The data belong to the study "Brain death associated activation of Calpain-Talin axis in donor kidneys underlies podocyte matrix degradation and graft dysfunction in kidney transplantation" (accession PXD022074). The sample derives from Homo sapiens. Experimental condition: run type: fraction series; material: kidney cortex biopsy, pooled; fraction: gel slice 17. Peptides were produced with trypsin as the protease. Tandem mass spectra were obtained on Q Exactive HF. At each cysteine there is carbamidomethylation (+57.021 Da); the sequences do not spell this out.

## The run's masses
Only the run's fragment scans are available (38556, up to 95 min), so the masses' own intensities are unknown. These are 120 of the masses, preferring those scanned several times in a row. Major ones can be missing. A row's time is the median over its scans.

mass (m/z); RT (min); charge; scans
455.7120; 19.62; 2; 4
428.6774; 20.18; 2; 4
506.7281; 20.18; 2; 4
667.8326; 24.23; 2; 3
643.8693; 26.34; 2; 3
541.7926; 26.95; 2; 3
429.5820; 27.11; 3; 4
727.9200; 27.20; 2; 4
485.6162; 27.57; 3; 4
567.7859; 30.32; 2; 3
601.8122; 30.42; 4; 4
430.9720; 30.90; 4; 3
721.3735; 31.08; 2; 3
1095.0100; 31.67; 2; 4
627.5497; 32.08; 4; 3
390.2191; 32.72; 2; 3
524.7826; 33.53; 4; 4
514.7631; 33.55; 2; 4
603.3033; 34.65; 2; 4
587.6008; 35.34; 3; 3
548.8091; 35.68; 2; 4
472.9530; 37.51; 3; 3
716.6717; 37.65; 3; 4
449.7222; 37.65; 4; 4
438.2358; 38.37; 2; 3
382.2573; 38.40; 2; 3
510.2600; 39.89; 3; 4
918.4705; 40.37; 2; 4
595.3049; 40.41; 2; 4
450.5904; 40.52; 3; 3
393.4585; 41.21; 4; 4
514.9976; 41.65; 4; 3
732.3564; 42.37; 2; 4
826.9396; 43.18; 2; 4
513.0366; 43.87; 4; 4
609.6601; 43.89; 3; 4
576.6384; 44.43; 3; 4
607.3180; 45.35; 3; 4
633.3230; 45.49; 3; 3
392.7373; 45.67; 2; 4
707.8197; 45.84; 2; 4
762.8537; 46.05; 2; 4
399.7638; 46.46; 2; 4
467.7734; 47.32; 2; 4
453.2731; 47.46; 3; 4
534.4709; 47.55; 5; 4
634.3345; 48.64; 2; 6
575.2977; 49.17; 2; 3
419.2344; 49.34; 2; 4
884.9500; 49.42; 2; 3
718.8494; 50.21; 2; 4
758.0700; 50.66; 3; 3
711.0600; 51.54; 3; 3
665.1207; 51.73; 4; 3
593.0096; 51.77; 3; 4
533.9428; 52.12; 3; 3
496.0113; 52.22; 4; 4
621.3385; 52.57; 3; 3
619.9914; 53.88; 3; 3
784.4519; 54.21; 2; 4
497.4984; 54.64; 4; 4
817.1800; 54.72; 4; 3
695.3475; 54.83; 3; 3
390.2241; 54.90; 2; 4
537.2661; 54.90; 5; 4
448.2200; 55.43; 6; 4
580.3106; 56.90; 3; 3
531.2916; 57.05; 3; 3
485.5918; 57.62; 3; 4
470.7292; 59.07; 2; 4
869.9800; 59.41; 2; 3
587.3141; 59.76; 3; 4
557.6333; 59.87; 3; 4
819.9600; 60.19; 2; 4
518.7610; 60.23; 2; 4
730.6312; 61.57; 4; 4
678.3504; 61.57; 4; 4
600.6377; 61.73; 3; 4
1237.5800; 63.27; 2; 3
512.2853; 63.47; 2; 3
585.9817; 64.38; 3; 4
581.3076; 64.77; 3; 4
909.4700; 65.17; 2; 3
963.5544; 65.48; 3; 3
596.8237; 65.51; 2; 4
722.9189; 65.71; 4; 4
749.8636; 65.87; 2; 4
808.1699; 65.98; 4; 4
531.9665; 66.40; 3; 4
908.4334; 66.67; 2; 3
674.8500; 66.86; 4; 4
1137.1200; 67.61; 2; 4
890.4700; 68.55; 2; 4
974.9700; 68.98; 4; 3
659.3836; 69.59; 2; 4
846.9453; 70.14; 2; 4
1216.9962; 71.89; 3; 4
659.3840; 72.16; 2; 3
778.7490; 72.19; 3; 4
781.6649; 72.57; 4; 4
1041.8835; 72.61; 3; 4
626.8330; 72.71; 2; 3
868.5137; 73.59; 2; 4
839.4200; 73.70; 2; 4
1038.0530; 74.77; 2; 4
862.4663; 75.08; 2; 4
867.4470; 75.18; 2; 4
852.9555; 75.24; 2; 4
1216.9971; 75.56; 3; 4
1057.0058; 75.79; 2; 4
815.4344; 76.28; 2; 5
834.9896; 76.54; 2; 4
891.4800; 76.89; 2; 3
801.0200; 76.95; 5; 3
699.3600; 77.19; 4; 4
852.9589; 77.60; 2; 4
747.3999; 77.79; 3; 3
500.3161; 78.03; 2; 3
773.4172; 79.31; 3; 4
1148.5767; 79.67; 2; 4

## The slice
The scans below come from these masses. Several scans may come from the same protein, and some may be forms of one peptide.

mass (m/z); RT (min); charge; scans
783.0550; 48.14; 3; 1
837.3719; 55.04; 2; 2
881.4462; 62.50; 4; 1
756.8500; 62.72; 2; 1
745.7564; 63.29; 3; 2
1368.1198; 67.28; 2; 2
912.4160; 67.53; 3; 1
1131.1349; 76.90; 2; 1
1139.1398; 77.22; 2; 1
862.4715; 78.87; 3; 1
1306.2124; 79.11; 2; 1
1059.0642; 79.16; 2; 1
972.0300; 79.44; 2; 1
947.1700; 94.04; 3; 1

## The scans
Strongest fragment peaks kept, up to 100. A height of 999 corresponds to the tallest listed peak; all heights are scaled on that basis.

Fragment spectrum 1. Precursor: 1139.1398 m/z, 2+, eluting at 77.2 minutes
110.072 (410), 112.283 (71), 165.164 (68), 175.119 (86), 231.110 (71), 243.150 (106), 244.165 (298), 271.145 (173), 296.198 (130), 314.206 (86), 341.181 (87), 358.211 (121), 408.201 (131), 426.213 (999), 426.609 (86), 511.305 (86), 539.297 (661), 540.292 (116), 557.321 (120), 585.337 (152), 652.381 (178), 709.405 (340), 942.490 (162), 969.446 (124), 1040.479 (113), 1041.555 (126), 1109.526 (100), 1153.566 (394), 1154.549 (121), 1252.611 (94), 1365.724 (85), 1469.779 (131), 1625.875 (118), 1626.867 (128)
Sequence: [Acetyl]-VFHLLGVDTLVVTNAAGGLNPK
How sure: 0.35
Marked peaks:
110.072,Imm-H
244.165,y2
271.145,b2-H2O
296.198,TLV-H2O internal
314.206,TLV internal
341.181,y3-NH3
358.211,y3
408.201,b3-H2O
426.213,b3
511.305,a4
539.297,b4
585.337,y6
652.381,b5
709.405,b6
942.490,y10
1041.555,y11
1469.779,y15
1625.875,y17
1626.867,y17+i

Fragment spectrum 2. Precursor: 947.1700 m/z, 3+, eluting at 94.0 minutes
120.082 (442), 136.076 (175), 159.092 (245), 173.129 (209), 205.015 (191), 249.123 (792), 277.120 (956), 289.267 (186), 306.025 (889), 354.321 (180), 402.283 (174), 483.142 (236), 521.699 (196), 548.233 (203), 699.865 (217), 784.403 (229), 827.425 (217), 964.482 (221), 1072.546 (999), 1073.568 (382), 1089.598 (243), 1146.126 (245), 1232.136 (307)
Sequence: FEVGDIMLIRDHINLPGFSGQNPLR via the M+1 peak
How sure: 0.90
Marked peaks:
120.082,Imm-F
249.123,a2
277.120,b2
548.233,b5
827.425,b14²⁺
1072.546,y10
1089.598,y19²⁺
1146.126,y20²⁺
1232.136,y22²⁺

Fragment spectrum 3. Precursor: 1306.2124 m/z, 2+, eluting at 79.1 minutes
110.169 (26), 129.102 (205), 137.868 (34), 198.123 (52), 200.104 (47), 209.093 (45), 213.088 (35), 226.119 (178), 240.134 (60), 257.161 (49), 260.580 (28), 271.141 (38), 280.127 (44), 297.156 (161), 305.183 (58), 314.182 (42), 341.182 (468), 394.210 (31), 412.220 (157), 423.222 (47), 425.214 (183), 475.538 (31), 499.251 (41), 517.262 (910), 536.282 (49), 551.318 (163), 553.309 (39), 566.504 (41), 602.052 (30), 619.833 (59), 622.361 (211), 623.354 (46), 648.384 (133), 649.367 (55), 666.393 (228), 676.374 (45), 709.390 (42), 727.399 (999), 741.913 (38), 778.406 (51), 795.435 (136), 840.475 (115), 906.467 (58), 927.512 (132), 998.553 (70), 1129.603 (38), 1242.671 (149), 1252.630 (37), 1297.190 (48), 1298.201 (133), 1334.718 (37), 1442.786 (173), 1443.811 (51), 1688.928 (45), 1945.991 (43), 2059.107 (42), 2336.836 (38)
Sequence: [Delta:H(2)C(2)]-QAAQKLEQFVSILMASIPLPDKAS
How sure: 0.90
Marked peaks:
198.123,a2
200.104,AQ internal
209.093,b2-NH3
213.088,PD internal
226.119,b2
257.161,QK internal
271.141,AAQ internal
280.127,b3-NH3
297.156,b3
305.183,y3
341.182,PDK internal
412.220,PDKA internal
423.222,PLPD internal
425.214,b4
499.251,y5-H2O
517.262,y5
536.282,b5-NH3
551.318,PLPDK internal
553.309,b5
648.384,b6-H2O
649.367,b6-NH3
666.393,b6
676.374,b12-H2O²⁺
709.390,y7-H2O
727.399,y7
741.913,b13²⁺
778.406,b7-NH3
795.435,b7
840.475,y8
906.467,b8-NH3
927.512,y9
998.553,y10
1242.671,y12
1442.786,y14
1688.928,y16
2059.107,y19

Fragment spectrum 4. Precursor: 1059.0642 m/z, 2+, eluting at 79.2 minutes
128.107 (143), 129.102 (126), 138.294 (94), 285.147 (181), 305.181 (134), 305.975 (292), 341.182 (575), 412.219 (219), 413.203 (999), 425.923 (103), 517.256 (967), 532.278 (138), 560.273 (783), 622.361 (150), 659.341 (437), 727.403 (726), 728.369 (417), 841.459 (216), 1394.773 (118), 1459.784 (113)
Sequence: [Acetyl]-LEQFVSILM[Oxidation]ASIPLPDKAS
How sure: 0.40
Marked peaks:
128.107,a1
285.147,b2
305.181,y3
341.182,PDK internal
412.219,PDKA internal
413.203,b3
517.256,y5
532.278,a4
560.273,b4
622.361,PLPDKA internal
659.341,b5
727.403,y7
728.369,b6-H2O
841.459,b7-H2O

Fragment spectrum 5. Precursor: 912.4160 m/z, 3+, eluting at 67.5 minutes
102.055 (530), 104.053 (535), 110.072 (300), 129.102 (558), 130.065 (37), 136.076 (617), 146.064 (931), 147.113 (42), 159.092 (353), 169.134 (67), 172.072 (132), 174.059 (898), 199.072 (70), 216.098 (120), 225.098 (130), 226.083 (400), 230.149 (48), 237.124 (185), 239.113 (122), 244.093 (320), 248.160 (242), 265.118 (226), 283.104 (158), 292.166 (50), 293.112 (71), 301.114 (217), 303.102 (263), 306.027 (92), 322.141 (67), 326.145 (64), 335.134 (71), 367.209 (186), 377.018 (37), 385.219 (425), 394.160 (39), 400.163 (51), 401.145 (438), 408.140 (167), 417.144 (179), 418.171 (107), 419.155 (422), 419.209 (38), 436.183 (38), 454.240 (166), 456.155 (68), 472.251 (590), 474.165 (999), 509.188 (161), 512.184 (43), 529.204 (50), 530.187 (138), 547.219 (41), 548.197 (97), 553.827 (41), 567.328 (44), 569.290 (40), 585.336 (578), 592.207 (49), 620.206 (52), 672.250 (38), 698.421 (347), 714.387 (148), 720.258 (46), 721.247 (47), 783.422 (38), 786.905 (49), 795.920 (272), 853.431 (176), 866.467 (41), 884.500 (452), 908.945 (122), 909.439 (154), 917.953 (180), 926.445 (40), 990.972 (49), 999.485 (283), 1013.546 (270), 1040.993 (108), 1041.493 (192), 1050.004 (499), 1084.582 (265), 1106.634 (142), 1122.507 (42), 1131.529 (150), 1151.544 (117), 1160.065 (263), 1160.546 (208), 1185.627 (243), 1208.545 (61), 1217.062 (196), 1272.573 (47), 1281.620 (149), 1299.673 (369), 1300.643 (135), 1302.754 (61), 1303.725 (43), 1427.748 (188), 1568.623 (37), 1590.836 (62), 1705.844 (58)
Sequence: [Acetyl]-MENGYTYEDYKNTAEWLLSHTK
How sure: 0.99
Marked peaks:
102.055,Imm-E
104.053,Imm-M
110.072,Imm-H
129.102,y1-H2O
136.076,Imm-Y
146.064,a1
147.113,y1
159.092,Imm-W
172.072,NG internal
174.059,b1
216.098,NT internal
225.098,SH internal
226.083,EN-H2O internal
230.149,y2-H2O
237.124,YT-CO internal
239.113,HT internal
244.093,EN internal
248.160,y2
265.118,YT internal
283.104,ENG-H2O internal
292.166,YK internal
293.112,YE internal
301.114,ENG internal
303.102,b2
322.141,GYT internal
326.145,SHT internal
335.134,NGY internal
367.209,y3-H2O
385.219,y3
394.160,TYE internal
408.140,YED internal
417.144,b3
436.183,NGYT internal
454.240,y4-H2O
456.155,b4-H2O
472.251,y4
474.165,b4
509.188,TYED internal
567.328,y5-H2O
585.336,y5
620.206,b5-NH3
698.421,y6
714.387,y12²⁺
721.247,b6-NH3
795.920,y13²⁺
853.431,y14²⁺
884.500,y7
908.945,y15-H2O²⁺
909.439,y15-NH3²⁺
917.953,y15²⁺
990.972,y16-NH3²⁺
999.485,y16²⁺
1013.546,y8
1041.493,y17-NH3²⁺
1050.004,y17²⁺
1084.582,y9
1151.544,y19-NH3²⁺
1185.627,y10
1217.062,y20²⁺
1299.673,y11
1590.836,y13
1705.844,y14

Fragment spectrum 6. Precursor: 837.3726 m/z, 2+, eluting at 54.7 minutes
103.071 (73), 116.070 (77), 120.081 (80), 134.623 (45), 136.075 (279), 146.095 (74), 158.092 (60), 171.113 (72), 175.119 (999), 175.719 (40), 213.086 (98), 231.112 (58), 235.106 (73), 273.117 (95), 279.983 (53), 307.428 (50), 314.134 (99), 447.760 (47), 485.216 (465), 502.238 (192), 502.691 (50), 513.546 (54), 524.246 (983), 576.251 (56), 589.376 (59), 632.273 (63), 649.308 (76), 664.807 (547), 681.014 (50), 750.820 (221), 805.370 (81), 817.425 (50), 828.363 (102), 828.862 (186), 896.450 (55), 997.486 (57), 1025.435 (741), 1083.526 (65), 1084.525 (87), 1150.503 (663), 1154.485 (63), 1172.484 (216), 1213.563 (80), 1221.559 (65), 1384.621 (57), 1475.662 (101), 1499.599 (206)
Sequence: [Delta:H(2)C(2)]-FGDRFPAMSDAYDR
How sure: 0.85
Marked peaks:
120.081,Imm-F
136.075,Imm-Y
146.095,a1
158.092,y1-NH3
175.119,y1
231.112,b2
235.106,AY internal
273.117,y2-NH3
485.216,b4-NH3
502.238,b4
524.246,y4
632.273,b5-NH3
649.308,b5
664.807,y11²⁺
750.820,y13²⁺
828.363,precursor-H2O²⁺
828.862,precursor-NH3²⁺
1025.435,y9
1150.503,b10
1154.485,y10-H2O
1172.484,y10
1221.559,b11
1384.621,b12
1499.599,b13

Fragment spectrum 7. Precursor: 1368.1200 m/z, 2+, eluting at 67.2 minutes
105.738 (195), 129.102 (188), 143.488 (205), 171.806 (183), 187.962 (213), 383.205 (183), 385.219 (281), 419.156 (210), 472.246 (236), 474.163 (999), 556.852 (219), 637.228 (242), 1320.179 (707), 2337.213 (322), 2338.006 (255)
Same neutral mass as scan 5, at another charge and at about the same time. Recurring here: that scan's b4, y3 and y4.
Sequence: [Acetyl]-MENGYTYEDYKNTAEWLLSHTK
How sure: 0.60
Marked peaks:
129.102,y1-H2O
385.219,y3
472.246,y4
474.163,b4
637.228,b5

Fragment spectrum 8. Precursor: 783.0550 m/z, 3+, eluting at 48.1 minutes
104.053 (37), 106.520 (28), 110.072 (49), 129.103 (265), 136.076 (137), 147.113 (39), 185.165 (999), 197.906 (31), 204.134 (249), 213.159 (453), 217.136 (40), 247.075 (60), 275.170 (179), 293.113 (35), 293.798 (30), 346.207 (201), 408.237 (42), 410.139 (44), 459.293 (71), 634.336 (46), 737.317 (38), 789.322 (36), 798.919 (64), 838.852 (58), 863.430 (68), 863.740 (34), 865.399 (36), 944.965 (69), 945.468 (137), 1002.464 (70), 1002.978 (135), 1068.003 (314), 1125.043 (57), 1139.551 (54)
Sequence: VIMDYESLEKAN[Deamidated]HEEVLAAGK
How sure: 0.90
Marked peaks:
104.053,Imm-M
110.072,Imm-H
129.103,y1-H2O
136.076,Imm-Y
147.113,y1
185.165,a2
204.134,y2
213.159,b2
247.075,MD internal
275.170,y3
293.113,YE internal
346.207,y4
410.139,MDY internal
459.293,y5
634.336,y12²⁺
798.919,y15²⁺
863.430,y16²⁺
944.965,y17²⁺
945.468,y17²⁺+i
1002.464,y18²⁺
1068.003,y19²⁺
1139.551,y11

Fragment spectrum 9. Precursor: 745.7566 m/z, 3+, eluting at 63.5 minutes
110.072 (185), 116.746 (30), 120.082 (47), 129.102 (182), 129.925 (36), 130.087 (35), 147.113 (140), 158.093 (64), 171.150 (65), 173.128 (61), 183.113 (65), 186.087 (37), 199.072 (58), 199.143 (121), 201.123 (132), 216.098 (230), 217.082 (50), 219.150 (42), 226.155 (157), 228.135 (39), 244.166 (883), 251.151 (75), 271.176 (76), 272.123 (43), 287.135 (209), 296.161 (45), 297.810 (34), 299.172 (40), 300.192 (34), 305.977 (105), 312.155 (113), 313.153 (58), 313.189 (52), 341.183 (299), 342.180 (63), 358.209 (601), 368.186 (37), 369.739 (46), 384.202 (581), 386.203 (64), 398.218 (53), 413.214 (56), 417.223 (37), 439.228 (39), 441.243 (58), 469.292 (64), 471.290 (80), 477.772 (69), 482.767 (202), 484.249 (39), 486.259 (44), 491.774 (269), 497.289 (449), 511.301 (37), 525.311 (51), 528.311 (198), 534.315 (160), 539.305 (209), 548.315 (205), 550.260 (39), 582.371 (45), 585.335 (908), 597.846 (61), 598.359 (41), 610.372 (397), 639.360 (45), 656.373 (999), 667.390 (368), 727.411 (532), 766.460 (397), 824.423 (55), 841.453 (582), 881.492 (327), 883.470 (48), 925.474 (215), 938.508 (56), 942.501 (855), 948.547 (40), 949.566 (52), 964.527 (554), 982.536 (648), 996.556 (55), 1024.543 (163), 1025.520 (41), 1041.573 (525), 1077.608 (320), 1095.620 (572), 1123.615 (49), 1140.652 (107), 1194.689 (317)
Sequence: VFHLLGVDTLVVTNAAGGLNPK
How sure: 0.99
Marked peaks:
110.072,Imm-H
120.082,Imm-F
129.102,y1-H2O
130.087,y1-NH3
147.113,y1
158.093,NA-CO internal
171.150,VV-CO internal
173.128,VT-CO internal
183.113,VT-H2O internal
186.087,NA internal
199.072,DT-H2O internal
199.143,VV internal
201.123,VT internal
216.098,TN internal
217.082,DT internal
219.150,a2
226.155,y2-H2O
228.135,LN internal
244.166,y2
251.151,HL internal
272.123,GVD internal
287.135,TNA internal
299.172,AGGL internal
300.192,VVT internal
341.183,y3-NH3
342.180,GGLN internal
358.209,y3
384.202,b3
386.203,VTNA internal
398.218,FHL internal
441.243,b8²⁺
469.292,a4
471.290,y4
482.767,b9-H2O²⁺
491.774,b9²⁺
497.289,b4
511.301,FHLL internal
528.311,y5
539.305,b10-H2O²⁺
548.315,b10²⁺
585.335,y6
597.846,b11²⁺
610.372,b5
656.373,y7
667.390,b6
727.411,y8
766.460,b7
824.423,y9-NH3
841.453,y9
881.492,b8
925.474,y10-NH3
942.501,y10
964.527,b9-H2O
982.536,b9
996.556,b20²⁺
1024.543,y11-NH3
1041.573,y11
1077.608,b10-H2O
1095.620,b10
1123.615,y12-NH3
1140.652,y12
1194.689,b11

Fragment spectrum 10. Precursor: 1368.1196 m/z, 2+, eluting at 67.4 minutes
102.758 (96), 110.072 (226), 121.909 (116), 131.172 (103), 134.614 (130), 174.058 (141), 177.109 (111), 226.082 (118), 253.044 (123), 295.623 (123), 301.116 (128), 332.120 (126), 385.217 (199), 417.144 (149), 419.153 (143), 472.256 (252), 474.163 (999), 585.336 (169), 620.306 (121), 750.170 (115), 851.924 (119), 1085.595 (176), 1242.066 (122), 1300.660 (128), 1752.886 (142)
The same neutral mass as scan 5, at another charge and at about the same time. Shared peaks include scan 5's b1, b3, b4, y3, y4 and y5.
Sequence: [Acetyl]-MENGYTYEDYKNTAEWLLSHTK
How sure: 0.90
Marked peaks:
110.072,Imm-H
174.058,b1
301.116,ENG internal
385.217,y3
417.144,b3
472.256,y4
474.163,b4
585.336,y5

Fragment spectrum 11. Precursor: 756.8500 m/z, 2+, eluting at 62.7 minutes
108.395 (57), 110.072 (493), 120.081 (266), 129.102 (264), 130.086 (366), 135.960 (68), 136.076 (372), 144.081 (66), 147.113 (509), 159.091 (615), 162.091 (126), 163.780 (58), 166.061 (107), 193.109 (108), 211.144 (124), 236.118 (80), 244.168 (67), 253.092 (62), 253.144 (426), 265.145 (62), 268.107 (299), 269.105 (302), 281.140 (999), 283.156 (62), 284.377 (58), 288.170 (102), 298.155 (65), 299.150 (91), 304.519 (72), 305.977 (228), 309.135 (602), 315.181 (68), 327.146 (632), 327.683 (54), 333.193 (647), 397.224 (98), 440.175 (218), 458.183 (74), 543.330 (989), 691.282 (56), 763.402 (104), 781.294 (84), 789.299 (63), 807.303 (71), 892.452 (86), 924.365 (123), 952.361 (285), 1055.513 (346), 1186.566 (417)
Sequence: [Acetyl]-FHMYEGYPLWK
How sure: 0.80
Marked peaks:
110.072,Imm-H
120.081,Imm-F
129.102,y1-H2O
130.086,y1-NH3
136.076,Imm-Y
147.113,y1
159.091,Imm-W
162.091,a1
211.144,PL internal
269.105,HM internal
299.150,a2
309.135,b2-H2O
315.181,y2-H2O
327.146,b2
333.193,y2
397.224,PLW internal
440.175,b3-H2O
458.183,b3
543.330,y4
763.402,y6
789.299,b6-H2O
807.303,b6
892.452,y7
952.361,b7-H2O
1055.513,y8
1186.566,y9

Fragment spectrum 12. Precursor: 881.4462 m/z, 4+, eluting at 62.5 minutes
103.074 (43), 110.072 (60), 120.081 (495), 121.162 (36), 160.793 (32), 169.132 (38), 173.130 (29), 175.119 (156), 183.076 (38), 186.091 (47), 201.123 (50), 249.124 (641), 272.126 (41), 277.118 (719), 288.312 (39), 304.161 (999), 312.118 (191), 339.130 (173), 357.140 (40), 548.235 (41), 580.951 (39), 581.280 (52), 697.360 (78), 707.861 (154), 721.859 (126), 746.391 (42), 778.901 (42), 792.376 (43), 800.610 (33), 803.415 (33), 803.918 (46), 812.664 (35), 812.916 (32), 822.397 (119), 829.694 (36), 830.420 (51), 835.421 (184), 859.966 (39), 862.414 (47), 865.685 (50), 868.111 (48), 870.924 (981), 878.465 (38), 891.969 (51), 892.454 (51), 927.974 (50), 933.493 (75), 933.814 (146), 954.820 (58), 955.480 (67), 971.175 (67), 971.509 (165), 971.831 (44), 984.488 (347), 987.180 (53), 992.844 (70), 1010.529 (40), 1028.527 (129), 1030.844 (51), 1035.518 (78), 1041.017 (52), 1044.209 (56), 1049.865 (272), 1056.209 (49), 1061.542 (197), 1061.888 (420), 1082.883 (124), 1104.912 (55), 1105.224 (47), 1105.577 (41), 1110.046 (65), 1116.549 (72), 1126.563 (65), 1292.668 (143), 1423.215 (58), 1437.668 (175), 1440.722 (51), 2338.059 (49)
Sequence: FEVGDIM[Oxidation]LIRDHINLPGFSGQNPLRGPNDER
How sure: 0.99
Marked peaks:
110.072,Imm-H
120.081,Imm-F
175.119,y1
249.124,a2
272.126,VGD internal
277.118,b2
304.161,y2
548.235,b5
580.951,y16³⁺
581.280,y16³⁺+i
721.859,b12²⁺
822.397,y15²⁺
830.420,y22³⁺
835.421,b14²⁺
862.414,y16-NH3²⁺
868.111,y23³⁺
870.924,y16²⁺
891.969,b15²⁺
954.820,y25³⁺
984.488,y18²⁺
1049.865,y28³⁺
1082.883,y29³⁺
1292.668,y23-H2O²⁺
1423.215,y25-NH3²⁺

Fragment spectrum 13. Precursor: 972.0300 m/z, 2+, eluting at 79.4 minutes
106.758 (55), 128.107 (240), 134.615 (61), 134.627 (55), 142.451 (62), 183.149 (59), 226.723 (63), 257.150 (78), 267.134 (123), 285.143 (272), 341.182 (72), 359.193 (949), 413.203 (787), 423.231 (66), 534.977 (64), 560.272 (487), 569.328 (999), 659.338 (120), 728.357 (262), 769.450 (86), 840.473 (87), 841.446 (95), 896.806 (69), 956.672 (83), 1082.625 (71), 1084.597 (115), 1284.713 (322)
Sequence: [Acetyl]-LEQFVSILMASIPLPDK
How sure: 0.90
Marked peaks:
128.107,a1
257.150,a2
267.134,b2-H2O
285.143,b2
341.182,y3-H2O
359.193,y3
413.203,b3
560.272,b4
569.328,y5
659.338,b5
728.357,b6-H2O
769.450,y7
840.473,y8
841.446,b7-H2O
1084.597,y10
1284.713,y12

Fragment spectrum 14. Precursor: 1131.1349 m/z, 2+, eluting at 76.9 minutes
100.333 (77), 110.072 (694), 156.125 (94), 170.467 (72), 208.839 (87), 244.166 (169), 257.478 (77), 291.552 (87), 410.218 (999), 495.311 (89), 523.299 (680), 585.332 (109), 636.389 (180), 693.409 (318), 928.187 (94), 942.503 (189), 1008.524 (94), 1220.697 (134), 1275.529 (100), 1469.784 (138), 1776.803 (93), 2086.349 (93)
Sequence: [Delta:H(2)C(2)]-VFHLLGVDTLVVTNAAGGLNPK
How sure: 0.40
Marked peaks:
110.072,Imm-H
244.166,y2
410.218,b3
523.299,b4
585.332,y6
636.389,b5
693.409,b6
942.503,y10
1220.697,b11
1469.784,y15

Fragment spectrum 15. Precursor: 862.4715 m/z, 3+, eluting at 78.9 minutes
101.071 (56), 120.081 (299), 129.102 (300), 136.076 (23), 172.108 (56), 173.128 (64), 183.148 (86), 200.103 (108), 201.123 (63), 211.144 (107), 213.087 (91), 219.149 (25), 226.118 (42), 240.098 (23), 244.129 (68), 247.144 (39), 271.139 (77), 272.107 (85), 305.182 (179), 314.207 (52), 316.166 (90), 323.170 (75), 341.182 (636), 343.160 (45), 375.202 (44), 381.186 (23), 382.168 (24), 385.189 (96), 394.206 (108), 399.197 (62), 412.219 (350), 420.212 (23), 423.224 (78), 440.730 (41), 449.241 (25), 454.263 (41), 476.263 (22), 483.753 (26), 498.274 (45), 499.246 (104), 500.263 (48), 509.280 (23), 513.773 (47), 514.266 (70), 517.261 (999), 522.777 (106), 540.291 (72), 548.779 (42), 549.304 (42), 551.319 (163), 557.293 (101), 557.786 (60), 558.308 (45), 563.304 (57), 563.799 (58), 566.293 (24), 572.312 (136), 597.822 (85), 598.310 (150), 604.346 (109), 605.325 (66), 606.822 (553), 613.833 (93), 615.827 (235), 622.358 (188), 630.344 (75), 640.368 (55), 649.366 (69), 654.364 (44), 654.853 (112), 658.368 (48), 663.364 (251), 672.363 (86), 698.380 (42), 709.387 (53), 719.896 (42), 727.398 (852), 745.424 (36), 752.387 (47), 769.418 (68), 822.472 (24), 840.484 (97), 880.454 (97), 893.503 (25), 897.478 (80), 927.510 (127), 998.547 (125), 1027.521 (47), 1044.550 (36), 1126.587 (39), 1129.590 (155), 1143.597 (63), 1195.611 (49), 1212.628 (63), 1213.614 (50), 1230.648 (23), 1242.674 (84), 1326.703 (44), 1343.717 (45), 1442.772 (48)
Compared with scan 3, the neutral mass is about 26.02 Da lighter. The peaks in common include that scan's y3, y5, y7, y8, y9, y10, y12 and y14. Shifted by that mass: that scan's b2 to 200.103, b3 to 271.139, b4 to 399.197, b6 to 640.368, b7 to 769.418.
Sequence: QAAQKLEQFVSILMASIPLPDKAS
How sure: 0.99
Marked peaks:
101.071,a1
120.081,Imm-F
172.108,a2
173.128,SI-CO internal
183.148,IP-CO internal
200.103,b2
201.123,SI internal
211.144,IP internal
213.087,PD internal
219.149,FV-CO internal
244.129,DK internal
247.144,FV internal
271.139,b3
305.182,y3
314.207,SIL internal
316.166,LMA internal
341.182,PDK internal
375.202,QFV internal
381.186,b4-H2O
382.168,b4-NH3
399.197,b4
412.219,PDKA internal
420.212,y4
423.224,PLPD internal
440.730,b8-NH3²⁺
449.241,b8²⁺
454.263,LPDK internal
499.246,y5-H2O
509.280,b5-H2O
513.773,b9-H2O²⁺
514.266,b9-NH3²⁺
517.261,y5
522.777,b9²⁺
551.319,PLPDK internal
563.304,b10-H2O²⁺
563.799,b10-NH3²⁺
572.312,b10²⁺
606.822,b11-H2O²⁺
615.827,b11²⁺
622.358,b6-H2O
630.344,y6
640.368,b6
663.364,b12-H2O²⁺
672.363,b12²⁺
709.387,y7-H2O
719.896,b13-H2O²⁺
727.398,y7
752.387,b7-NH3
769.418,b7
822.472,y8-H2O
840.484,y8
880.454,b8-NH3
897.478,b8
927.510,y9
998.547,y10
1027.521,b9-NH3
1044.550,b9
1126.587,b10-NH3
1129.590,y11
1212.628,b11-H2O
1213.614,b11-NH3
1230.648,b11
1242.674,y12
1326.703,b12-NH3
1343.717,b12
1442.772,y14

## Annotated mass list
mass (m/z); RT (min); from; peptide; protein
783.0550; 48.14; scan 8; VIMDYESLEKAN[Deamidated]HEEVLAAGK; PNP
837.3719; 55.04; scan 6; [Delta:H(2)C(2)]-FGDRFPAMSDAYDR; PNP
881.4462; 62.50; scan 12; FEVGDIM[Oxidation]LIRDHINLPGFSGQNPLRGPNDER; PNP
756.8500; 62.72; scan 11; [Acetyl]-FHMYEGYPLWK (uncertain); PNP, if the peptide is right
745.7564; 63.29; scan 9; VFHLLGVDTLVVTNAAGGLNPK; PNP
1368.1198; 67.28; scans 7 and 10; [Acetyl]-MENGYTYEDYKNTAEWLLSHTK; PNP
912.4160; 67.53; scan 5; [Acetyl]-MENGYTYEDYKNTAEWLLSHTK; PNP
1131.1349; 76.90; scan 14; [Delta:H(2)C(2)]-VFHLLGVDTLVVTNAAGGLNPK (only a guess); PNP, if the peptide is right
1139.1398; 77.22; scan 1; [Acetyl]-VFHLLGVDTLVVTNAAGGLNPK (only a guess); PNP, if the peptide is right
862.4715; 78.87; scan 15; QAAQKLEQFVSILMASIPLPDKAS; PNP
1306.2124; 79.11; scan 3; [Delta:H(2)C(2)]-QAAQKLEQFVSILMASIPLPDKAS; PNP
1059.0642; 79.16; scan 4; [Acetyl]-LEQFVSILM[Oxidation]ASIPLPDKAS (only a guess); PNP, if the peptide is right
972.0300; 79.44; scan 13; [Acetyl]-LEQFVSILMASIPLPDK; PNP
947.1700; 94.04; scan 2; FEVGDIMLIRDHINLPGFSGQNPLR via the M+1 peak; PNP

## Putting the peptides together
- Scans 2, 3, 5, 6, 8, 9, 10, 12, 13 and 15: 8 peptides of Purine nucleoside phosphorylase (PNP, P00491). These scans cover residues 1-22, 102-168 and 245-289 of its 289 residues. Scans 1, 4, 7, 11 and 14 may belong here too.